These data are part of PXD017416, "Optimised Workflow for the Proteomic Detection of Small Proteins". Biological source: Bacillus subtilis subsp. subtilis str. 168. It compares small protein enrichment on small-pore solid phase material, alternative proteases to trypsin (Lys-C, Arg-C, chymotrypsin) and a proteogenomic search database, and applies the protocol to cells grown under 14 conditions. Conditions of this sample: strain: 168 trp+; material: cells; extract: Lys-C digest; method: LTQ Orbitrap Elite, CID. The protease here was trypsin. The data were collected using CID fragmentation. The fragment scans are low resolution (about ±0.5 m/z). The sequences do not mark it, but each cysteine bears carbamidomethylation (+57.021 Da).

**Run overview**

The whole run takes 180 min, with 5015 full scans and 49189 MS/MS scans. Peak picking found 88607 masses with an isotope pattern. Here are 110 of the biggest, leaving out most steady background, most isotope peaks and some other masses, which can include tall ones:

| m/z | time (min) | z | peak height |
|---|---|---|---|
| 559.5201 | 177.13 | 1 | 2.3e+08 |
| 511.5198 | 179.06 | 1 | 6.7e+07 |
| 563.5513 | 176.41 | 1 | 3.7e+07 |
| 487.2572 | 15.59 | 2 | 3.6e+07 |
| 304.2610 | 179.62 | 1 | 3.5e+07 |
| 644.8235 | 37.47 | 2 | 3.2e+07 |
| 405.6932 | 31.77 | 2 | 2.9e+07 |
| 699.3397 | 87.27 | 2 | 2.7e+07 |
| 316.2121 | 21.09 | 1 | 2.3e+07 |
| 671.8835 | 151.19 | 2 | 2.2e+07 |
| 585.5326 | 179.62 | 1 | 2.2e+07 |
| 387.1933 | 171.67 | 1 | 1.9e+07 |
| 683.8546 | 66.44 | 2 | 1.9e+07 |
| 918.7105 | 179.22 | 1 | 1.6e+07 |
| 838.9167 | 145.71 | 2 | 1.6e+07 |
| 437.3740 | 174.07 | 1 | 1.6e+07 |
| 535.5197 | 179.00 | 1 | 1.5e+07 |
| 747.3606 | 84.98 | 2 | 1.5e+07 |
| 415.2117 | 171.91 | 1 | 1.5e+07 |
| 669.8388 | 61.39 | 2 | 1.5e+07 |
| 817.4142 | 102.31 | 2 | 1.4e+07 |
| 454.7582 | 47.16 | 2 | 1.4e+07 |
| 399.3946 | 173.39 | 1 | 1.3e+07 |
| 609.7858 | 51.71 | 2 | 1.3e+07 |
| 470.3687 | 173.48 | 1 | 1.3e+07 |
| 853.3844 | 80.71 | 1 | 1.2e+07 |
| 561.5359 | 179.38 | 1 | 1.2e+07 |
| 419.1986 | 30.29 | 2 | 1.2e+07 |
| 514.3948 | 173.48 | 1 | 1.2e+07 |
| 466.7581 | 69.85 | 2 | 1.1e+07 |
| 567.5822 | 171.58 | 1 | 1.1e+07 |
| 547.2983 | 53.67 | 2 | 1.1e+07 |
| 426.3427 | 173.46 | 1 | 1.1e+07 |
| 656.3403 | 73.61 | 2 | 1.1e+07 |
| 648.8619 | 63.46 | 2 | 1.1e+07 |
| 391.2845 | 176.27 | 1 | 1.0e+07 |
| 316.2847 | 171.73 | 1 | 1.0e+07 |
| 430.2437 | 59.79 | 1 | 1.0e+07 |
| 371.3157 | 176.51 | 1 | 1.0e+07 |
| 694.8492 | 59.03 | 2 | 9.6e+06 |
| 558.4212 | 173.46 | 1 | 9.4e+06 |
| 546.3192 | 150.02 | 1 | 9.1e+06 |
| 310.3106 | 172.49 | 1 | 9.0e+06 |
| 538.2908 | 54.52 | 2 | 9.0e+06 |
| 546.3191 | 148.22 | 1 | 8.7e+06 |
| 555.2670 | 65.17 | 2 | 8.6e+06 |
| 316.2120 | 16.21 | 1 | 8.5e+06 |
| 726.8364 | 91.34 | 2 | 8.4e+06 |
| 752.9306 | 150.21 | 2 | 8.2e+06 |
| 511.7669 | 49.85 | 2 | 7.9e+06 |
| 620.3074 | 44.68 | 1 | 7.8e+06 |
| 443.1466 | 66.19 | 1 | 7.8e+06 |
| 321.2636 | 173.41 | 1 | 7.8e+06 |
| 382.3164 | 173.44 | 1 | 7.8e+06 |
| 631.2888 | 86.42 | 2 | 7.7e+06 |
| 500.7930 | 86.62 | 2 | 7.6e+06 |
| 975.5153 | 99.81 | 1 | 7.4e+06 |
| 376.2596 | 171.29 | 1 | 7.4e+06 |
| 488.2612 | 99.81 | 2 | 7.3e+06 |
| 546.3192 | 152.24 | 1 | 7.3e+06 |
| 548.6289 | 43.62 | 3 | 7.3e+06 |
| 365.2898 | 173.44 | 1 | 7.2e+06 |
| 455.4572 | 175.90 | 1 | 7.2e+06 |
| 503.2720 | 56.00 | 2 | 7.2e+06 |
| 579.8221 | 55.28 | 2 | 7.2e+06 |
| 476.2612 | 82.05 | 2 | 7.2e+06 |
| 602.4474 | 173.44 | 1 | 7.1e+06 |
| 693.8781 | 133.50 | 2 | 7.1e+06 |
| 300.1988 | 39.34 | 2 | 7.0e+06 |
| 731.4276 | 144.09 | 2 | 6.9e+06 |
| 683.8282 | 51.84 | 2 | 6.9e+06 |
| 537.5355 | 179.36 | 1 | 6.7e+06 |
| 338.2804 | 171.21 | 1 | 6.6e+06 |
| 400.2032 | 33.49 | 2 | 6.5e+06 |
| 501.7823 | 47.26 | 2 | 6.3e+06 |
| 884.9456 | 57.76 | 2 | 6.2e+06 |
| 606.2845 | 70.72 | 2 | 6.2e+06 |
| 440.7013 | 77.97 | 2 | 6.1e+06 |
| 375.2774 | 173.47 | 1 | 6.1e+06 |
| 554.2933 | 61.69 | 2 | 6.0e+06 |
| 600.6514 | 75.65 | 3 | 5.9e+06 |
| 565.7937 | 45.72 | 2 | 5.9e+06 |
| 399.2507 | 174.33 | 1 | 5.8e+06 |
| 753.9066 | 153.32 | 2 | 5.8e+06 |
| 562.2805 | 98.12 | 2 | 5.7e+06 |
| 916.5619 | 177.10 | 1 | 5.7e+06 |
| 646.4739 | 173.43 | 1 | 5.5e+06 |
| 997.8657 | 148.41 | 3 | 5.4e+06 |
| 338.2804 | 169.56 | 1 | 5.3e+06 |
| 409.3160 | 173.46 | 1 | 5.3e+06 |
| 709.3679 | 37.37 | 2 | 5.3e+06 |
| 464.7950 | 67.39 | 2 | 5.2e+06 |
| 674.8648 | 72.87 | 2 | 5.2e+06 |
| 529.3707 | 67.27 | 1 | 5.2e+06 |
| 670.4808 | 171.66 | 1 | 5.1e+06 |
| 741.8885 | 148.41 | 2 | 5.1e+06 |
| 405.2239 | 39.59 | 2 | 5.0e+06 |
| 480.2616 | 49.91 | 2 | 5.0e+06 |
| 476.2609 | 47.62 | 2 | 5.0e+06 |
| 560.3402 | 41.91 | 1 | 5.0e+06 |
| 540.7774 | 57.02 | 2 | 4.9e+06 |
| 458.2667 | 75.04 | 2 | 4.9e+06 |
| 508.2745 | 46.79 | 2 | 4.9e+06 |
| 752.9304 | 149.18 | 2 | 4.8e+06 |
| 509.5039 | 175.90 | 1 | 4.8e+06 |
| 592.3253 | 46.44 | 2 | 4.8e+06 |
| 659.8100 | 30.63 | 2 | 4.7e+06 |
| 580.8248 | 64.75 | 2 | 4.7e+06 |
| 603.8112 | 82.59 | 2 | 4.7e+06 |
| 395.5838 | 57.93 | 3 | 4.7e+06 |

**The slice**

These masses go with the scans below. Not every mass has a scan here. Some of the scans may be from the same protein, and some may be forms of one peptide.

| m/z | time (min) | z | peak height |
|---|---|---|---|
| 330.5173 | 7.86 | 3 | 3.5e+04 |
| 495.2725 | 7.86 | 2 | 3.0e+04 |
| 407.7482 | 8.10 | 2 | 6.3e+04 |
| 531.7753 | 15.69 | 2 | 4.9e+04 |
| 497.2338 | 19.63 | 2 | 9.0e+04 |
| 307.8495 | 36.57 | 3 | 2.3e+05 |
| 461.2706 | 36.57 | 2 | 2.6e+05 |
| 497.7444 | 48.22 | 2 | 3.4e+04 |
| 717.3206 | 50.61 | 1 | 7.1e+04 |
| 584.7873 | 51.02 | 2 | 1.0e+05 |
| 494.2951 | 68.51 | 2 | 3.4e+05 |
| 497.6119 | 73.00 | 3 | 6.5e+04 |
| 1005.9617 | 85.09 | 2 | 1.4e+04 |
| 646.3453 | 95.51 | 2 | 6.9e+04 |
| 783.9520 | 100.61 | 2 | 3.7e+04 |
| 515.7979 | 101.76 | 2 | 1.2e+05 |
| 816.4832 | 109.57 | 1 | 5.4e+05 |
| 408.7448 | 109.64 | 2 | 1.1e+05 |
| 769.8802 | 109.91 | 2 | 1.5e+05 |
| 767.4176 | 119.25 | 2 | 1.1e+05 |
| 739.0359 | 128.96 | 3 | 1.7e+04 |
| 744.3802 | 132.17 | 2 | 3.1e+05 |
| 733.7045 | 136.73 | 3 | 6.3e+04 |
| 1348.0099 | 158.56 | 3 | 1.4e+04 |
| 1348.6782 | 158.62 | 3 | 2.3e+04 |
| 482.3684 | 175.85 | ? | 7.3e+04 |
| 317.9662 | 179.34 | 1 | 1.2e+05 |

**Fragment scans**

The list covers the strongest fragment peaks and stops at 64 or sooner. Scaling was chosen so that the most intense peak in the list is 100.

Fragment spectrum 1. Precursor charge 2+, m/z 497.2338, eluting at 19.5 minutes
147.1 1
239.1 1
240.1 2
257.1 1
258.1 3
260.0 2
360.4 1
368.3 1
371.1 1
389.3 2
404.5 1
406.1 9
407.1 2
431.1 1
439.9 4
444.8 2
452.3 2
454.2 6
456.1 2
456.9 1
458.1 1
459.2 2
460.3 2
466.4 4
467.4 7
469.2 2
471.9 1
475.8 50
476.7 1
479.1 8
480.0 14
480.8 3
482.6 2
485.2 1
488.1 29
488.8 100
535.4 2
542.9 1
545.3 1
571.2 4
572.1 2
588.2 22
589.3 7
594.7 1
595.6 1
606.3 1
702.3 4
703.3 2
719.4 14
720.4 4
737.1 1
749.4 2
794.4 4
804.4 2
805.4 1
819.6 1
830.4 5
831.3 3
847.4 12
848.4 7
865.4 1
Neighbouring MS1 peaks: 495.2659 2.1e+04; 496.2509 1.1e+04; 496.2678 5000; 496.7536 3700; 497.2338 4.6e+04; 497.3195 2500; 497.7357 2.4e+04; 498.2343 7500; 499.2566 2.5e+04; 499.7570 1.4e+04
Fragment ions:
y3+: 406.1
y7+: 794.4
b4+: 459.2
b5+: 588.2
b6+: 719.4
b7+: 847.4
y2-NH3+: 258.1
b2-NH3+: 240.1
b5-NH3+: 571.2
b6-NH3+: 702.3
b7-NH3+: 830.4
precursor-H2O++: 488.1
y3+ isotope: 407.1
b5-NH3+ isotope: 572.1
b6-NH3+ isotope: 703.3
b7-NH3+ isotope: 831.3
b7+ isotope: 848.4
Suggested sequence: [Carbamyl]-RGMAEMQK (85%) / another sequence or form (15%)
Protein: Pyridoxal 5'-phosphate synthase subunit PdxS (pdxS, P37527)

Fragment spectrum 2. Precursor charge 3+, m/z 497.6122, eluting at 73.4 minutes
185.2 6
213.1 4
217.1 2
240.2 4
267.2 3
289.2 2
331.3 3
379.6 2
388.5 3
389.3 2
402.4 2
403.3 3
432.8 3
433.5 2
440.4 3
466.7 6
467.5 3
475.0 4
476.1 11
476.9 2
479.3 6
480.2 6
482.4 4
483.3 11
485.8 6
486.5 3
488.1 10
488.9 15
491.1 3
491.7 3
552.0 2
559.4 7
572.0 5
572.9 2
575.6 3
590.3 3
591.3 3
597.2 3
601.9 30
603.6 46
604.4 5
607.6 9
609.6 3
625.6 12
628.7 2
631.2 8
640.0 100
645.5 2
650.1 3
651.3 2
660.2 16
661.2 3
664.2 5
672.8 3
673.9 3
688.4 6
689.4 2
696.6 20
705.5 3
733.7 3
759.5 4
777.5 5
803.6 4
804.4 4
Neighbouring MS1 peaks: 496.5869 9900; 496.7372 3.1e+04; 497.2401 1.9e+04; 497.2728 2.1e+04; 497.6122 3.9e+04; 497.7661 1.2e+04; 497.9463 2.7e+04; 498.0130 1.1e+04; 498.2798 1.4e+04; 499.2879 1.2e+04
Fragment ions:
y5+: 559.4
y6+: 688.4
y7+: 759.5
y11++: 640.0
y12++: 696.6
b2+: 213.1
b5+: 645.5
a2+: 185.2
y11-H2O++ or y11-NH3++: 631.2
y6+ isotope: 689.4
Suggested sequence: VIERFSAEGIIEK (99%)
Protein: Heme-degrading monooxygenase HmoA (hmoA, O31534)

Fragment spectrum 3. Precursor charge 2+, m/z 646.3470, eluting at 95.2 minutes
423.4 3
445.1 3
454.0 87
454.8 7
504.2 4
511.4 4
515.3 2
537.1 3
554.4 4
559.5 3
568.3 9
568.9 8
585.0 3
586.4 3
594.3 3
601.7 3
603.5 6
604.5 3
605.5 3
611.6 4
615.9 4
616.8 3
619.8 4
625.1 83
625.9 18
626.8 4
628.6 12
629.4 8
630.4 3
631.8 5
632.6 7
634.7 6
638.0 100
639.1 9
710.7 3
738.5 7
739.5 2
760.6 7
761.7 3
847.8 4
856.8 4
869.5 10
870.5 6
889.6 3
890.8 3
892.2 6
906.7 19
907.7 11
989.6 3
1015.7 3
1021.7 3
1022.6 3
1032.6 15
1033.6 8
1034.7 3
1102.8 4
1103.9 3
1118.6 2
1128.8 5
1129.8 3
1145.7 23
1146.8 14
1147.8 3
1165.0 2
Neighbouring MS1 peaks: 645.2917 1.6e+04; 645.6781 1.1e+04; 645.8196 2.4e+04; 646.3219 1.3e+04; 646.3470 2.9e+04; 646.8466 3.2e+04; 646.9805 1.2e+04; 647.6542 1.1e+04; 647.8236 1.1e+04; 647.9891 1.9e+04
Fragment ions:
y3+: 423.4
y4+: 554.4
y7+: 906.7
y7++: 454.0
y8+: 1021.7
b6+: 738.5
b7+: 869.5
b8+: 1032.6
b9+: 1145.7
y7-NH3+: 889.6
b6+ isotope: 739.5
b7+ isotope: 870.5
y7+ isotope: 907.7
b8+ isotope: 1033.6
b9+ isotope: 1146.8
Suggested sequence: [Carbamyl]-INDPVRMYLK (90%)
Protein: RNA polymerase sigma factor SigA (sigA, P06224)

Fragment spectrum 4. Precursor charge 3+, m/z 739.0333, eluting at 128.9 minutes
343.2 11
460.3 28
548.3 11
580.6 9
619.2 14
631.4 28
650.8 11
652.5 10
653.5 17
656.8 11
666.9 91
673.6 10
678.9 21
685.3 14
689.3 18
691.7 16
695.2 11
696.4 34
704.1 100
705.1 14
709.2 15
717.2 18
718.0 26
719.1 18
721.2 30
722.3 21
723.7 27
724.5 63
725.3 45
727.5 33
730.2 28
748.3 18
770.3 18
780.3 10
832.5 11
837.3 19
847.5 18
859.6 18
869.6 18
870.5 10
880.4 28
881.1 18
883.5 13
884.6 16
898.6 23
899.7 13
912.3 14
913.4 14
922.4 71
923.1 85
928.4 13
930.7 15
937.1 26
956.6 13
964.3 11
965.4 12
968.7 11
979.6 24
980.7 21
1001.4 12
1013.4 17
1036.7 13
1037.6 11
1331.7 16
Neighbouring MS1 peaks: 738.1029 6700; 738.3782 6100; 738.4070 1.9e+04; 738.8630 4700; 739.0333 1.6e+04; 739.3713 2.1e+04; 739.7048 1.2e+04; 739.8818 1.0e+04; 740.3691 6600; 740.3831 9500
Fragment ions:
y10++: 666.9
y11++: 723.7
y12++: 780.3
y13++: 837.3
y14++: 880.4
y15++: 937.1
y16++: 1001.4
b3+: 343.2
b7+: 770.3
b8+: 883.5
b16-H2O++: 968.7
Suggested sequence: [Carbamyl]-GIEISNLLPEQRM[Oxidation]QERGW (80%) / another sequence or form (20%)
Protein: Pyridoxal 5'-phosphate synthase subunit PdxS (pdxS, P37527), if the peptide is right

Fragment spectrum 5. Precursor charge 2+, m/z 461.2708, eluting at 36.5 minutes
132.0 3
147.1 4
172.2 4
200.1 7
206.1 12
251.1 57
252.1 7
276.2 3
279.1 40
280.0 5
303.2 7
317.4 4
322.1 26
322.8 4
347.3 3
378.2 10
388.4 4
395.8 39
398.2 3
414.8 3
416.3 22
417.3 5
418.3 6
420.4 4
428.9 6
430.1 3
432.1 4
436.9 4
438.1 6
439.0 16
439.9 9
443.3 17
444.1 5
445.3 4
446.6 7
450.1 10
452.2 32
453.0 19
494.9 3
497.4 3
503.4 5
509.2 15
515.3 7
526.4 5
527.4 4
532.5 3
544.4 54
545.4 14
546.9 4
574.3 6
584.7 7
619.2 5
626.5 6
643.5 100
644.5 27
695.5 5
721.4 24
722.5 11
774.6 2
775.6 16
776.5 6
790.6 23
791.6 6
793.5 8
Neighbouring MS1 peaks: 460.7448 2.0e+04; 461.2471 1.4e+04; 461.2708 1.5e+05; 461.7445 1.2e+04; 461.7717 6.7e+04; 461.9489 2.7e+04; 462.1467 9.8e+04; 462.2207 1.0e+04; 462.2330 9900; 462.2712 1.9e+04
Fragment ions:
y1+: 147.1
y2+: 303.2
y3+: 416.3
y4+: 544.4
y5+: 643.5
y5++: 322.1
y6+: 790.6
y6++: 395.8
b2+: 279.1
b3+: 378.2
b6+: 775.6
y4-H2O+: 526.4
y5-NH3+: 626.5
a2+: 251.1
precursor-H2O++: 452.2
y3+ isotope: 417.3
y4+ isotope: 545.4
y5+ isotope: 644.5
b6+ isotope: 776.5
y6+ isotope: 791.6
Suggested sequence: MFVQLRK (99%)
Protein: Heme-degrading monooxygenase HmoA (hmoA, O31534)

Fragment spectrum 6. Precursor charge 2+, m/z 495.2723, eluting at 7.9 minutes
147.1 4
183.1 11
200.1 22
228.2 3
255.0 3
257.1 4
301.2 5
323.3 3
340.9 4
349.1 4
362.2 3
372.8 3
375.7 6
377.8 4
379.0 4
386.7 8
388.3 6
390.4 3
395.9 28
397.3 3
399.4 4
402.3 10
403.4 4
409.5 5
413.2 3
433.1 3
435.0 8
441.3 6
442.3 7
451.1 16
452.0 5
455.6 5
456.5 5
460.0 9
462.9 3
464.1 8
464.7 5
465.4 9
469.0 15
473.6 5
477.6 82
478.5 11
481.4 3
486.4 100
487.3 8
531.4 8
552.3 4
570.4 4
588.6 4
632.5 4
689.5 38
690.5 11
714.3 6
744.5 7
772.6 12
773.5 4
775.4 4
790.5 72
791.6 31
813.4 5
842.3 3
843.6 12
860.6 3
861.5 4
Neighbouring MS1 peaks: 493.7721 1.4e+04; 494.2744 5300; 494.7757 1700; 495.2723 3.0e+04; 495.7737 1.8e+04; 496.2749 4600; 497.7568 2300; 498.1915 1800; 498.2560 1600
Fragment ions:
y1+: 147.1
y3+: 402.3
y4+: 531.4
y5+: 632.5
y6+: 689.5
y7+: 790.5
y7++: 395.9
y8++: 460.0
b2+: 200.1
b3+: 301.2
b7+: 744.5
b8+: 843.6
y2-H2O+: 228.2
y7-H2O+: 772.6
b2-NH3+: 183.1
b5-H2O+: 441.3
b5-NH3+: 442.3
b6-H2O+: 570.4
precursor-H2O++: 486.4
y6+ isotope: 690.5
y7+ isotope: 791.6
Suggested sequence: AQTGTERVK (99%)
Protein: Pyridoxal 5'-phosphate synthase subunit PdxS (pdxS, P37527)

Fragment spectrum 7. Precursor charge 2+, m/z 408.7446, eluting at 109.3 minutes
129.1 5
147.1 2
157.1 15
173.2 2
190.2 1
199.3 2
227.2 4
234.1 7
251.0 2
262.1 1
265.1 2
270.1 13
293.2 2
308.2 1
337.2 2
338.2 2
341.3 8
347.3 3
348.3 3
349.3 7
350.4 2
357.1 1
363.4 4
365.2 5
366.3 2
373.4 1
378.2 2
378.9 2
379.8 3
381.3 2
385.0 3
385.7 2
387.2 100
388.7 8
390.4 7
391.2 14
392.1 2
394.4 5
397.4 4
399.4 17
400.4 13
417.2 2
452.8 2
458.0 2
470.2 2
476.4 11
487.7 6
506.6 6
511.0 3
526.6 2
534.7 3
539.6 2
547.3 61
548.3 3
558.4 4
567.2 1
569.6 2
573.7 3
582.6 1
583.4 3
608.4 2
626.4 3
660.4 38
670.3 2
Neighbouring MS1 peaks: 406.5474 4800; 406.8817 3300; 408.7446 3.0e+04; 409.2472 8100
Fragment ions:
y2+: 234.1
y3+: 347.3
y4+: 476.4
y5+: 547.3
y6+: 660.4
b1+: 157.1
b2+: 270.1
b3+: 341.3
b5+: 583.4
precursor-H2O++: 399.4
y5+ isotope: 548.3
Suggested sequence: [Carbamyl]-LIAELSK (85%) / another sequence or form (15%)
Protein: Pyridoxal 5'-phosphate synthase subunit PdxS (pdxS, P37527)

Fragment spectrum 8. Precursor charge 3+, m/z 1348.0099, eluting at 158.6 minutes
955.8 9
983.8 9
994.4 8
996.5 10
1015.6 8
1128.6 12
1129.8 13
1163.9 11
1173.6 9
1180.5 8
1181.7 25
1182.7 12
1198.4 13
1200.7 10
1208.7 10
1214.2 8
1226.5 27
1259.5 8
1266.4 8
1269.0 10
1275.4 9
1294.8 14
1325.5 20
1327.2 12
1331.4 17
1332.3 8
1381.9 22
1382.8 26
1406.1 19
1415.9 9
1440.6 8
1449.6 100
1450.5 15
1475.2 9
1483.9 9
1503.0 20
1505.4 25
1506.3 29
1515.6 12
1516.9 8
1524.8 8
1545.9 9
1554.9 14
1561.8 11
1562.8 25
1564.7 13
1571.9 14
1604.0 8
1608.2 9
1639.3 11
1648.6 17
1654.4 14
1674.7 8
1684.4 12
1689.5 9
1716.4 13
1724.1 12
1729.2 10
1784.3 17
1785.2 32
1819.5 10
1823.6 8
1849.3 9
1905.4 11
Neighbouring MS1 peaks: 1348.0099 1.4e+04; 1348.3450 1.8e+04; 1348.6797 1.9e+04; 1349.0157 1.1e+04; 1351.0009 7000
Fragment ions:
y8+: 996.5
y10+: 1181.7
y11+: 1294.8
y12+: 1381.9
y21++: 1226.5
y23++: 1325.5
y26++: 1505.4
y27++: 1561.8
y32++: 1784.3
y33++: 1819.5
b25++: 1331.4
b35++: 1905.4
y30-H2O++: 1674.7
b11-H2O+: 1015.6
b12-NH3+: 1129.8
y10+ isotope: 1182.7
Suggested sequence: SFGLASNAATLISCPTCGRIEIDLISIANEVEEYISK (90%)
Protein: 4-hydroxy-3-methylbut-2-en-1-yl diphosphate synthase (flavodoxin) (ispG, P54482)

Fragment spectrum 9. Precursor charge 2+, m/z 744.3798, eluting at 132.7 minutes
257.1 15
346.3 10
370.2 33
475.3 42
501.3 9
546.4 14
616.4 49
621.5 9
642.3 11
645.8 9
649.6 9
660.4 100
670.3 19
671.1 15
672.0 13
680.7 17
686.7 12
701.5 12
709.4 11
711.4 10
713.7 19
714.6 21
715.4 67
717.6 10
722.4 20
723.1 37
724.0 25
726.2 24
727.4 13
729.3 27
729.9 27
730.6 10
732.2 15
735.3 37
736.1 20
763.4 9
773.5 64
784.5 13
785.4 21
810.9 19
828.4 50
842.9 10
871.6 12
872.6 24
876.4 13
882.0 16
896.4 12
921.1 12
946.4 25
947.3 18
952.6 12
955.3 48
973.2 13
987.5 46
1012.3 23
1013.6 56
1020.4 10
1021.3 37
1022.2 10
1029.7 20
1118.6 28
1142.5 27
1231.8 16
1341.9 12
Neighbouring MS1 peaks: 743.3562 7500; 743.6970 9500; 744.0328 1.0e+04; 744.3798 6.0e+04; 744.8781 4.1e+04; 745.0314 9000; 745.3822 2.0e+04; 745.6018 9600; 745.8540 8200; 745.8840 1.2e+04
Fragment ions:
y3+: 346.3
y4+: 475.3
y5+: 546.4
y6+: 660.4
y7+: 773.5
y8+: 872.6
y9+: 987.5
y10+: 1118.6
y11+: 1231.8
b3+: 257.1
b4+: 370.2
b5+: 501.3
b6+: 616.4
b7+: 715.4
b8+: 828.4
b10+: 1013.6
b11+: 1142.5
y6-H2O+: 642.3
precursor-H2O++: 735.3
Suggested sequence: [Carbamyl]-GGVIMDVINAEQAK (90%)
Protein: Pyridoxal 5'-phosphate synthase subunit PdxS (pdxS, P37527)

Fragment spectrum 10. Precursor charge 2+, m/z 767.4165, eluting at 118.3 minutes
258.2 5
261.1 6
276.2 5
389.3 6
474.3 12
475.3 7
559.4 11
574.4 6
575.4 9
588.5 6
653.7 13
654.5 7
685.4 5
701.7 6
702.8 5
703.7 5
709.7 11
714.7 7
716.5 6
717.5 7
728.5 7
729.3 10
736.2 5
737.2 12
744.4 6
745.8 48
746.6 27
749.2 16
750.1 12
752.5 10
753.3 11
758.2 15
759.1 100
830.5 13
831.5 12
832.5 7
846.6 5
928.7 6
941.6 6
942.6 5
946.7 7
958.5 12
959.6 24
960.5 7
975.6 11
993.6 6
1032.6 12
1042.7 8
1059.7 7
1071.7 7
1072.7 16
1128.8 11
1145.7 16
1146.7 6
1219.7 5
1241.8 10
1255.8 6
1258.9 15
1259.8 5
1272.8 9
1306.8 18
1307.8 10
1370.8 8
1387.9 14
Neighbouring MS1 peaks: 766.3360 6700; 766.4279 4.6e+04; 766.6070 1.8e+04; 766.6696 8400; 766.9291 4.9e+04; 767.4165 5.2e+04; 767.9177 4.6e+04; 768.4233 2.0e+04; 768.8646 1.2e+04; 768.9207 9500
Fragment ions:
y2+: 276.2
y3+: 389.3
y5+: 559.4
y9+: 993.6
y10++: 575.4
b8+: 975.6
b9+: 1032.6
b10+: 1145.7
b11+: 1258.9
b12+: 1387.9
y2-H2O+: 258.2
b8-NH3+: 958.5
b11-NH3+: 1241.8
b12-NH3+: 1370.8
b10+ isotope: 1146.7
b11+ isotope: 1259.8
Suggested sequence: [Carbamyl]-VIERFSAEGIIEK (85%) / another sequence or form (15%)
Protein: Heme-degrading monooxygenase HmoA (hmoA, O31534)

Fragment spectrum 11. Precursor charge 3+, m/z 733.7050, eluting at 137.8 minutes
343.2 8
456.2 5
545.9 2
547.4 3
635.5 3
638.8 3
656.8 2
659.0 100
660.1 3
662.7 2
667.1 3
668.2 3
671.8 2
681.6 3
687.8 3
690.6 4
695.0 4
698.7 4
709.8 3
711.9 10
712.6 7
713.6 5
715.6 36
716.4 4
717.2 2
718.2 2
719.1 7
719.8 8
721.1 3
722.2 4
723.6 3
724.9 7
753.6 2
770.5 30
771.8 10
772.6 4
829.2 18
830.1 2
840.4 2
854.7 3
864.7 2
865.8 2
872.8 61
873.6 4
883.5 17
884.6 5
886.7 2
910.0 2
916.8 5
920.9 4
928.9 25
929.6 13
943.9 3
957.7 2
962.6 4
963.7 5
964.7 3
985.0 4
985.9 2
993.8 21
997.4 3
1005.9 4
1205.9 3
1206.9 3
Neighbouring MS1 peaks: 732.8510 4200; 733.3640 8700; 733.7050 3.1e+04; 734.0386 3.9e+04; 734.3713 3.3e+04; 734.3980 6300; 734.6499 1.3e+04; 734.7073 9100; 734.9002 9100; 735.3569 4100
Fragment ions:
y10++: 659.0
y11++: 715.6
y12++: 771.8
y13++: 829.2
y14++: 872.8
y15++: 928.9
y16++: 993.8
b3+: 343.2
b4+: 456.2
b7+: 770.5
b8+: 883.5
b8+ isotope: 884.6
Suggested sequence: [Carbamyl]-GIEISNLLPEQRMQERGW (85%) / another sequence or form (15%)
Protein: Pyridoxal 5'-phosphate synthase subunit PdxS (pdxS, P37527)

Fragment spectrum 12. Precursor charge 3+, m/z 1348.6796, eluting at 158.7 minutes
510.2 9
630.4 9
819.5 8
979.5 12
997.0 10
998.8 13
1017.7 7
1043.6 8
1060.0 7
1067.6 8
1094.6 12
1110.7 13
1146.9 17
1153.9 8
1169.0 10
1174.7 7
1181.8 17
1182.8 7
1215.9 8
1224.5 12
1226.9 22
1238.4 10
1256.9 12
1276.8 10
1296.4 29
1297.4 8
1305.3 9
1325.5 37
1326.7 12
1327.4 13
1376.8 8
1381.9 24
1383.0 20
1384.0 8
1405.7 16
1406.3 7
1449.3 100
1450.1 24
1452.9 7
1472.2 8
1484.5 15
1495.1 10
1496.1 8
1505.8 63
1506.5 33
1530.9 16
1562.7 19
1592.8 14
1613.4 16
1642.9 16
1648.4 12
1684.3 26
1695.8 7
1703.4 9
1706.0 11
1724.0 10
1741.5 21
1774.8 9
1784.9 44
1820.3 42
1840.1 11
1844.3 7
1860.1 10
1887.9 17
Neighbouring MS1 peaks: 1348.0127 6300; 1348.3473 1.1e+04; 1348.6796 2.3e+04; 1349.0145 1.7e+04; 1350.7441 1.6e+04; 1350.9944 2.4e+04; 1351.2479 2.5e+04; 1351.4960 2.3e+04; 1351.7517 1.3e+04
Fragment ions:
y4+: 510.2
y15+: 1724.0
y20++: 1146.9
y21++: 1226.9
y23++: 1325.5
y24++: 1405.7
y25++: 1449.3
y26++: 1505.8
y27++: 1562.7
y29++: 1648.4
y30++: 1684.3
y33++: 1820.3
b9+: 819.5
y8-NH3+: 979.5
b34-H2O++: 1840.1
Suggested sequence: SFGLASNAATLISCPTCGRIEIDLISIAN[Deamidated]EVEEYISK picked at isotope +1 (90%)
Protein: 4-hydroxy-3-methylbut-2-en-1-yl diphosphate synthase (flavodoxin) (ispG, P54482)

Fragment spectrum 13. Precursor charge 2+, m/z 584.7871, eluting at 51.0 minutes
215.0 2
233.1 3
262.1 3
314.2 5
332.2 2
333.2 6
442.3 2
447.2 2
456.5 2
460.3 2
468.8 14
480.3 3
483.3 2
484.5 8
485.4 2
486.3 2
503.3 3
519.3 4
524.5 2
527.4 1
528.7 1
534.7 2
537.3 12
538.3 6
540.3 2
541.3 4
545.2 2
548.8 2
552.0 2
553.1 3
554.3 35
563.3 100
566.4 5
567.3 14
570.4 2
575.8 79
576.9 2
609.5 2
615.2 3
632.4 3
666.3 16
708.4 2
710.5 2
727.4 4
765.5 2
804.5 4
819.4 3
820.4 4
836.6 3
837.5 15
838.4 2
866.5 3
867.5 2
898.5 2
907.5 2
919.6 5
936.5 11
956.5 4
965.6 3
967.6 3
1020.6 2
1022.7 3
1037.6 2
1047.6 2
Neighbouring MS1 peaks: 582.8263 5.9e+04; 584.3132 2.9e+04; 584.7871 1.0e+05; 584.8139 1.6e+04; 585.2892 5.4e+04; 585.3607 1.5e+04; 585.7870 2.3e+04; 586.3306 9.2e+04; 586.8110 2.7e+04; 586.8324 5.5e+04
Fragment ions:
y2+: 262.1
y3+: 333.2
y4+: 480.3
y5+: 537.3
y6+: 666.3
y7+: 837.5
y8+: 936.5
y8++: 468.8
b2+: 233.1
b4+: 503.3
b5+: 632.4
b7+: 836.6
b8+: 907.5
y7-NH3+: 820.4
y9-NH3+: 1020.6
b2-H2O+: 215.0
b3-H2O+: 314.2
b4-NH3+: 486.3
b5-NH3+: 615.2
precursor-H2O++: 575.8
y5+ isotope: 538.3
y7+ isotope: 838.4
Suggested sequence: MTVK[Carbamyl]EGFADK (90%)
Protein: Heme-degrading monooxygenase HmoA (hmoA, O31534)

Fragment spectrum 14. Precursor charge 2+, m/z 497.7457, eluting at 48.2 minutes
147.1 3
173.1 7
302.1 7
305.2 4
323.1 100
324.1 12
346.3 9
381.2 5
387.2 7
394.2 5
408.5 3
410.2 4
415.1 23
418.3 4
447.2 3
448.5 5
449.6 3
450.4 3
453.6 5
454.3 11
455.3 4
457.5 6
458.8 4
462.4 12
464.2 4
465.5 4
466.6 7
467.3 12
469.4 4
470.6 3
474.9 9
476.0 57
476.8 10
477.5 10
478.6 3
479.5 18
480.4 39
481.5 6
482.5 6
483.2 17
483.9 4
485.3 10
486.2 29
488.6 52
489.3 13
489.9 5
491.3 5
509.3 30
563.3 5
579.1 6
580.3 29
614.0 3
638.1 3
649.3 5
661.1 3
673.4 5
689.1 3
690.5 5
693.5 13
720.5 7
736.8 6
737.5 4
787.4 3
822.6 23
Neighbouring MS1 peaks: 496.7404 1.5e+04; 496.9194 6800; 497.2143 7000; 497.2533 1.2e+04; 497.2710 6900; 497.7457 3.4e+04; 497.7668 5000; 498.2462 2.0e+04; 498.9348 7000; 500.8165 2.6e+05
Fragment ions:
y1+: 147.1
y3+: 346.3
y4+: 509.3
y5+: 580.3
y6+: 693.5
y7+: 822.6
b1+: 173.1
b2+: 302.1
b3+: 415.1
b4+: 486.2
b5+: 649.3
b6+: 720.5
y4-H2O+: 491.3
y5-NH3+: 563.3
a3+: 387.2
precursor-H2O++: 488.6
Suggested sequence: [Carbamyl]-EEIAYAQK (90%)
Protein: RNA polymerase sigma factor SigA (sigA, P06224)

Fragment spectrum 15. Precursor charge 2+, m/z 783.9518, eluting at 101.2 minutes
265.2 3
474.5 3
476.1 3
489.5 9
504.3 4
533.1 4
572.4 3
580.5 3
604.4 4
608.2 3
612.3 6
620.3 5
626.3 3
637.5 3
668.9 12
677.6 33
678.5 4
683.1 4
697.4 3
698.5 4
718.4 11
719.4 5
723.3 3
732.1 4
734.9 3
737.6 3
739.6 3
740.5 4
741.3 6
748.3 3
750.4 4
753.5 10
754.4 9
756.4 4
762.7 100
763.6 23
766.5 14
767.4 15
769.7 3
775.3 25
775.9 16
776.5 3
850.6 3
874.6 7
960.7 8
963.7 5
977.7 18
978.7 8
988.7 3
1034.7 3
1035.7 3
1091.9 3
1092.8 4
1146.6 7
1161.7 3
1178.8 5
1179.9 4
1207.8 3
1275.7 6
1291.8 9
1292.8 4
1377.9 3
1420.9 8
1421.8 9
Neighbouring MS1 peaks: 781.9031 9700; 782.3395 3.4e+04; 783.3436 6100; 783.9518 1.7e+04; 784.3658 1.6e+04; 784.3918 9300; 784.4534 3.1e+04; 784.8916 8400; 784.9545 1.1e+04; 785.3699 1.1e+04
Fragment ions:
y6+: 604.4
y7+: 718.4
y9+: 874.6
y11++: 572.4
y13++: 677.6
b5+: 580.5
b7+: 750.4
b9+: 963.7
b10+: 1034.7
b11+: 1091.9
b12+: 1178.8
b13+: 1291.8
b14+: 1420.9
b12-NH3+: 1161.7
precursor-H2O++: 775.3
precursor-NH3++: 775.9
y7+ isotope: 719.4
b12+ isotope: 1179.9
b13+ isotope: 1292.8
b14+ isotope: 1421.8
Suggested sequence: [Carbamyl]-GIPIRIGVNAGSLEK (85%) / another sequence or form (15%)
Protein: 4-hydroxy-3-methylbut-2-en-1-yl diphosphate synthase (flavodoxin) (ispG, P54482)

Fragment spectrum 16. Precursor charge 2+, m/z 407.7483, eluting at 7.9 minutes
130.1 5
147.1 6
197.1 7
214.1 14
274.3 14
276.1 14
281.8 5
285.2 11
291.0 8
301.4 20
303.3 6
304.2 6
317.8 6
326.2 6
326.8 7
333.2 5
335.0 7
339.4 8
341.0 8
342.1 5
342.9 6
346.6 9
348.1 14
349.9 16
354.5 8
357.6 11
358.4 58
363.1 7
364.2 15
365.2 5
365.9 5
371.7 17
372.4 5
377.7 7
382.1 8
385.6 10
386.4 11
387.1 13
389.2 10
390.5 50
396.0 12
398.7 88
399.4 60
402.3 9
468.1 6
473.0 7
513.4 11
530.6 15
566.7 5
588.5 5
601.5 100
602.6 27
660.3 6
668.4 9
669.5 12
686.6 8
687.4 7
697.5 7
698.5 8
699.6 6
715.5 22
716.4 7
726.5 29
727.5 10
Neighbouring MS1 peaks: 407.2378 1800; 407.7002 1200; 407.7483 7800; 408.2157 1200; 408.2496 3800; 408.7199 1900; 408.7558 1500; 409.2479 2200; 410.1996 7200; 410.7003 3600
Fragment ions:
y1+: 147.1
y2+: 303.3
y3+: 402.3
y5+: 601.5
y5++: 301.4
y6+: 715.5
y6++: 358.4
b2+: 214.1
b3+: 285.2
b6+: 668.4
y1-NH3+: 130.1
y4-NH3+: 513.4
y6-NH3+: 698.5
b2-NH3+: 197.1
precursor-H2O++: 398.7
y5+ isotope: 602.6
y6+ isotope: 716.4
Suggested sequence: VNAQVRK (99%)
Protein: Pyridoxal 5'-phosphate synthase subunit PdxS (pdxS, P37527)

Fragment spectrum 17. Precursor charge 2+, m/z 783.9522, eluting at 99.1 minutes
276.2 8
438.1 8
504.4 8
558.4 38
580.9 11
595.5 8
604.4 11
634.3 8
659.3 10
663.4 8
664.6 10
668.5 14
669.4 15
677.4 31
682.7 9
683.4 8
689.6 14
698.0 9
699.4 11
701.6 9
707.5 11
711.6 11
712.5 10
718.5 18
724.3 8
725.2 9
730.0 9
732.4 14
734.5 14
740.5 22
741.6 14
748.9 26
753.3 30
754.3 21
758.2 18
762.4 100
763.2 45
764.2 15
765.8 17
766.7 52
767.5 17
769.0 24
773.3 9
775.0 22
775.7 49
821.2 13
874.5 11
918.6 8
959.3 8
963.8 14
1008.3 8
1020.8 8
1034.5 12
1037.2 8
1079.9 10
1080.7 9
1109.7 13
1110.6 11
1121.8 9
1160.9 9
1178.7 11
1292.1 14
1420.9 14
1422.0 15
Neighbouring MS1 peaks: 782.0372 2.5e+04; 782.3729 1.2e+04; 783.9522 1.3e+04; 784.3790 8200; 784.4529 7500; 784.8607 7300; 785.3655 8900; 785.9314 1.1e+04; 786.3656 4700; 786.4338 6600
Same precursor as scan 15, but 2 min earlier. Shared peaks include scan 15's b9+, b10+, b12+, b14+, y6+, y7+, y9+ and y13++.
Fragment ions:
y2+: 276.2
y6+: 604.4
y7+: 718.5
y9+: 874.5
y13++: 677.4
b9+: 963.8
b10+: 1034.5
b12+: 1178.7
b14+: 1420.9
b7-H2O+: 732.4
precursor-H2O++: 775.0
b14+ isotope: 1422.0
Suggested sequence: [Carbamyl]-GIPIRIGVNAGSLEK (80%) / another sequence or form (20%)
Protein: 4-hydroxy-3-methylbut-2-en-1-yl diphosphate synthase (flavodoxin) (ispG, P54482), if the peptide is right

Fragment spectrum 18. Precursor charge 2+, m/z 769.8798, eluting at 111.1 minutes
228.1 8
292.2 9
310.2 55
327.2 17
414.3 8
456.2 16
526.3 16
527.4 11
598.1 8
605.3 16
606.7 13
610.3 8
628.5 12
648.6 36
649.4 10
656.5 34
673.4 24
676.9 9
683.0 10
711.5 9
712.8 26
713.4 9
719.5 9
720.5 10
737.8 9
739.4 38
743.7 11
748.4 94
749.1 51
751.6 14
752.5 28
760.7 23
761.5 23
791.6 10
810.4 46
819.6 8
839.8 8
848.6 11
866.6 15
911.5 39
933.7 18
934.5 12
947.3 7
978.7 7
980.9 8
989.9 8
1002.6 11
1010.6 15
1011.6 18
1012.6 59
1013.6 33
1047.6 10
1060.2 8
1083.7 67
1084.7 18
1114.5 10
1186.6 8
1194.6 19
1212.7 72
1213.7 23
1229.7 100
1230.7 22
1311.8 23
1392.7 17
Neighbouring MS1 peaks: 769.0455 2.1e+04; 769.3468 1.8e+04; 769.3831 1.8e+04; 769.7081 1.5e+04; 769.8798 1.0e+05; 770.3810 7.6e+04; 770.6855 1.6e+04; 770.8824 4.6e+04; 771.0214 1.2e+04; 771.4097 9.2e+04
Fragment ions:
y2+: 310.2
y4+: 526.3
y5+: 673.4
y6+: 810.4
y7+: 911.5
y8+: 1012.6
y9+: 1083.7
y10+: 1212.7
y11+: 1311.8
y11++: 656.5
b2+: 228.1
b3+: 327.2
b6+: 628.5
b8+: 866.6
b10+: 1114.5
b11+: 1229.7
b12+: 1392.7
y2-H2O+: 292.2
y10-H2O+: 1194.6
y10-H2O++: 598.1
b6-H2O+: 610.3
b7-H2O+: 711.5
b8-H2O+: 848.6
b4+ or y7++: 456.2
y9+ isotope: 1084.7
y10+ isotope: 1213.7
b11+ isotope: 1230.7
Suggested sequence: [Carbamyl]-AIVEATTHFTDYK (85%) / another sequence or form (15%)
Protein: Pyridoxal 5'-phosphate synthase subunit PdxS (pdxS, P37527)

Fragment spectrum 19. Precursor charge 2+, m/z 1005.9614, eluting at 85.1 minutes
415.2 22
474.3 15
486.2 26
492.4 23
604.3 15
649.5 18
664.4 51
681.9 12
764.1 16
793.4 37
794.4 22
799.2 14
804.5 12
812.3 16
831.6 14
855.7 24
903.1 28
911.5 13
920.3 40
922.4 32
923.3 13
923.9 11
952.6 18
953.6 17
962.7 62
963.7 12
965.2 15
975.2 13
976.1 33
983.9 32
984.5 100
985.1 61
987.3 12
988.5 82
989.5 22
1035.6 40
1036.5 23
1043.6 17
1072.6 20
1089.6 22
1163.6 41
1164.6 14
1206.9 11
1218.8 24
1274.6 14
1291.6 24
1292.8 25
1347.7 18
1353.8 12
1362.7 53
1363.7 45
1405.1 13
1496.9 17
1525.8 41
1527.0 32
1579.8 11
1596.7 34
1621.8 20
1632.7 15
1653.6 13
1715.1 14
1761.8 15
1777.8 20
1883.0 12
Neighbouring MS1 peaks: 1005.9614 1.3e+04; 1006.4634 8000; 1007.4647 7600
Relative to scan 14, this peptide measures about 1016.43 Da heavier. Shared peaks include scan 14's b3+, b4+ and b5+. Shifted by that mass: scan 14's y1+ to 1163.6 (y10+ here), y3+ to 1362.7 (y12+ here), y4+ to 1525.8 (y13+ here), y5+ to 1596.7 (y14+ here).
Fragment ions:
y4+: 492.4
y6+: 664.4
y7+: 793.4
y8+: 922.4
y9+: 1035.6
y10+: 1163.6
y11+: 1291.6
y12+: 1362.7
y12++: 681.9
y13+: 1525.8
y14+: 1596.7
y14++: 799.2
y15++: 855.7
y16++: 920.3
b3+: 415.2
b4+: 486.2
b5+: 649.5
b9+: 1089.6
b10+: 1218.8
b11+: 1347.7
b15+: 1777.8
y4-H2O+: 474.3
y11-NH3+: 1274.6
y14-NH3+: 1579.8
b7-NH3+: 831.6
b9-NH3+: 1072.6
y7+ isotope: 794.4
y8+ isotope: 923.3
y9+ isotope: 1036.5
y10+ isotope: 1164.6
y12+ isotope: 1363.7
Suggested sequence: [Carbamyl]-EEIAYAQKIEEGDEESK (85%) / another sequence or form (15%)
Protein: RNA polymerase sigma factor SigA (sigA, P06224)

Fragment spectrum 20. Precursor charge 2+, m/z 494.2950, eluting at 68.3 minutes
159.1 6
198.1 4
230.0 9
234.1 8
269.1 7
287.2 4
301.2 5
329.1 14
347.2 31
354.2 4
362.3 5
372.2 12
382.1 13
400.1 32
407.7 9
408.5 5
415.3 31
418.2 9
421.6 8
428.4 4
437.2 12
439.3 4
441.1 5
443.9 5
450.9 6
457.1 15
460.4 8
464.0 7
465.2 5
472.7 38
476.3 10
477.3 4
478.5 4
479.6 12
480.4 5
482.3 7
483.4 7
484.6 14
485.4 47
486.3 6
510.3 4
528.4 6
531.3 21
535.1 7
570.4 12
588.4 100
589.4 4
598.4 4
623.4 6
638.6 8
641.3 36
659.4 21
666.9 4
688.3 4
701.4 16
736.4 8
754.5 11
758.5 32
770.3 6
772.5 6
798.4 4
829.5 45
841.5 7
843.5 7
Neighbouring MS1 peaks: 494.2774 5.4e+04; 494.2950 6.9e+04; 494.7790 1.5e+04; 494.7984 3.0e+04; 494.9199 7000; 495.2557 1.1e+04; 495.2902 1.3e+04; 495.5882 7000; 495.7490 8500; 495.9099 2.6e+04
Fragment ions:
y2+: 234.1
y3+: 347.2
y4+: 460.4
y5+: 531.3
y6+: 588.4
y7+: 701.4
y8+: 758.5
y9+: 829.5
y9++: 415.3
b2+: 159.1
b3+: 230.0
b4+: 287.2
b5+: 400.1
b6+: 457.1
b7+: 528.4
b8+: 641.3
b9+: 754.5
b10+: 841.5
y3-H2O+: 329.1
y6-H2O+: 570.4
b4-H2O+: 269.1
b5-H2O+: 382.1
b6-H2O+: 439.3
b7-H2O+: 510.3
b8-H2O+: 623.4
b9-H2O+: 736.4
a5+: 372.2
precursor-H2O++: 485.4
y6+ isotope: 589.4
Suggested sequence: SAAGLGAILSK (99%)
Protein: 4-hydroxy-3-methylbut-2-en-1-yl diphosphate synthase (flavodoxin) (ispG, P54482)

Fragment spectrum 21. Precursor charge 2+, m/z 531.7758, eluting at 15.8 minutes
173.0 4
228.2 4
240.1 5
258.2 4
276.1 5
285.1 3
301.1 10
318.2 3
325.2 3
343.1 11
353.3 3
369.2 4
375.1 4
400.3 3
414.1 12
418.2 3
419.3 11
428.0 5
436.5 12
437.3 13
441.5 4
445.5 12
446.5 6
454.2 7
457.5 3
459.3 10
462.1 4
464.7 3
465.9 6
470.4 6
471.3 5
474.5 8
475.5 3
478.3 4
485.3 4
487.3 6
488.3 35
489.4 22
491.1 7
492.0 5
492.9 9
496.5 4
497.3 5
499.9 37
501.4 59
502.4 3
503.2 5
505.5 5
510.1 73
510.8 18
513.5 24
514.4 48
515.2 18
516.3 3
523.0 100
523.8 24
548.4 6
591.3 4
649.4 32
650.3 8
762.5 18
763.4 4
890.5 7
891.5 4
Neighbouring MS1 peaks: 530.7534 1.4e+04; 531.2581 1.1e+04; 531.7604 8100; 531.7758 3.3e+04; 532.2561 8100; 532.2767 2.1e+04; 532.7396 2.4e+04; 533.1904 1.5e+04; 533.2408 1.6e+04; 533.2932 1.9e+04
Fragment ions:
y4+: 419.3
y5+: 548.4
y6+: 649.4
y6++: 325.2
y7+: 762.5
y8+: 890.5
b1+: 173.0
b2+: 301.1
b3+: 414.1
y2-NH3+: 258.2
b4-H2O+: 497.3
a4+: 487.3
precursor-H2O++: 523.0
y6+ isotope: 650.3
y7+ isotope: 763.4
y8+ isotope: 891.5
Suggested sequence: [Carbamyl]-EQLTESGKK (85%) / another sequence or form (15%)
Protein: RNA polymerase sigma factor SigA (sigA, P06224)

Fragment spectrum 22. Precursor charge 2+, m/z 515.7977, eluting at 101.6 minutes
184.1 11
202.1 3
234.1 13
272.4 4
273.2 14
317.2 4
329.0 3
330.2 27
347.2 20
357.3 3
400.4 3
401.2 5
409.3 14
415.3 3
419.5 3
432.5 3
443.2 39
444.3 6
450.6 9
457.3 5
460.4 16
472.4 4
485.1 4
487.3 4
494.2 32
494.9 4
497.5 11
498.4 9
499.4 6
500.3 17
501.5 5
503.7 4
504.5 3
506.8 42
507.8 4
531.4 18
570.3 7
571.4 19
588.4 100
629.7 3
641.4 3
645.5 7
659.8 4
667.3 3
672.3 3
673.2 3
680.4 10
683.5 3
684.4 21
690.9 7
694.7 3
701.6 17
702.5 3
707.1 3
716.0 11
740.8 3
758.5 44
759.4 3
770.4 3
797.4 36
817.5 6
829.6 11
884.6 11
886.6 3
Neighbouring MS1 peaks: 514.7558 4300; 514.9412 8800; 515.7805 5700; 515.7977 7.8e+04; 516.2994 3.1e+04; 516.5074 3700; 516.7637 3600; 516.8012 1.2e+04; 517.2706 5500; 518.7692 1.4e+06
Relative to scan 20, the neutral mass is about 43.01 Da heavier. Shared peaks include scan 20's y2+, y3+, y4+, y5+, y6+, y7+, y8+ and y9+. Moved by the same mass: that scan's b2+ to 202.1, b3+ to 273.2, b4+ to 330.2, b5+ to 443.2, b6+ to 500.3.
Fragment ions:
y2+: 234.1
y3+: 347.2
y4+: 460.4
y5+: 531.4
y6+: 588.4
y7+: 701.6
y8+: 758.5
y9+: 829.6
b2+: 202.1
b3+: 273.2
b4+: 330.2
b5+: 443.2
b6+: 500.3
b8+: 684.4
b9+: 797.4
b10+: 884.6
y6-H2O+: 570.3
y7-H2O+: 683.5
b2-H2O+: 184.1
b7+ or y6-NH3+: 571.4
precursor-H2O++: 506.8
b5+ isotope: 444.3
b6+ isotope: 501.5
y7+ isotope: 702.5
y8+ isotope: 759.4
Suggested sequence: [Carbamyl]-SAAGLGAILSK (90%)
Protein: 4-hydroxy-3-methylbut-2-en-1-yl diphosphate synthase (flavodoxin) (ispG, P54482)

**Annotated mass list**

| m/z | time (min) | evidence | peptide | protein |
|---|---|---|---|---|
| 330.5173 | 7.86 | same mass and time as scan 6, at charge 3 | AQTGTERVK | pdxS |
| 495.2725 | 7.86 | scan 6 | AQTGTERVK | pdxS |
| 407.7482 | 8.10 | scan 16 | VNAQVRK | pdxS |
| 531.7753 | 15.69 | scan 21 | [Carbamyl]-EQLTESGKK | sigA |
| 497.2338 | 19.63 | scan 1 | [Carbamyl]-RGMAEMQK | pdxS |
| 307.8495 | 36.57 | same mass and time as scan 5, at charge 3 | MFVQLRK | hmoA |
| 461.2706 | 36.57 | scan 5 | MFVQLRK | hmoA |
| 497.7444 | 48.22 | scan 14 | [Carbamyl]-EEIAYAQK | sigA |
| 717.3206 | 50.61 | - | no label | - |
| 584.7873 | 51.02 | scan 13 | MTVK[Carbamyl]EGFADK | hmoA |
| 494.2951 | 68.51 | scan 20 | SAAGLGAILSK | ispG |
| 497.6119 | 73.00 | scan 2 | VIERFSAEGIIEK | hmoA |
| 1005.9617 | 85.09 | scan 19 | [Carbamyl]-EEIAYAQKIEEGDEESK | sigA |
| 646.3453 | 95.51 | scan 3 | [Carbamyl]-INDPVRMYLK | sigA |
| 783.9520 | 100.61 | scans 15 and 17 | [Carbamyl]-GIPIRIGVNAGSLEK | ispG |
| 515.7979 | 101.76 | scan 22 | [Carbamyl]-SAAGLGAILSK | ispG |
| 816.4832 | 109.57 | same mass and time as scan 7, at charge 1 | [Carbamyl]-LIAELSK | pdxS |
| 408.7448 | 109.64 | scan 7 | [Carbamyl]-LIAELSK | pdxS |
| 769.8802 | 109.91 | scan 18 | [Carbamyl]-AIVEATTHFTDYK | pdxS |
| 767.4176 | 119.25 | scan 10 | [Carbamyl]-VIERFSAEGIIEK | hmoA |
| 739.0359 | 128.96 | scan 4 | [Carbamyl]-GIEISNLLPEQRM[Oxidation]QERGW (uncertain) | pdxS, if the peptide is right |
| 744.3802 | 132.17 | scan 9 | [Carbamyl]-GGVIMDVINAEQAK | pdxS |
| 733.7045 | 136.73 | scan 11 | [Carbamyl]-GIEISNLLPEQRMQERGW | pdxS |
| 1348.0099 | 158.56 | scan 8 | SFGLASNAATLISCPTCGRIEIDLISIANEVEEYISK | ispG |
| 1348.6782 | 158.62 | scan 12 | SFGLASNAATLISCPTCGRIEIDLISIAN[Deamidated]EVEEYISK picked at isotope +1 | ispG |
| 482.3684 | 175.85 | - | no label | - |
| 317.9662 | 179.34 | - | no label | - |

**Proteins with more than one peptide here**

- Scans 1, 6, 7, 9, 11, 16 and 18: 7 peptides of Pyridoxal 5'-phosphate synthase subunit PdxS (pdxS, P37527). These scans cover residues 2-32, 167-173, 250-269 and 277-294 of its 294 residues. Scan 4 may belong here too.
- Scans 2, 5, 10 and 13: 3 peptides of Heme-degrading monooxygenase HmoA (hmoA, O31534). These scans cover residues 1-30 of its 108 residues.
- Scans 3, 14, 19 and 21: 4 peptides of RNA polymerase sigma factor SigA (sigA, P06224). These scans cover residues 18-26, 98-107 and 119-135 of its 371 residues.
- Scans 8, 12, 15, 20 and 22: 3 peptides of 4-hydroxy-3-methylbut-2-en-1-yl diphosphate synthase (flavodoxin) (ispG, P54482). These scans cover residues 129-143, 220-230 and 257-293 of its 377 residues. Scan 17 may belong here too.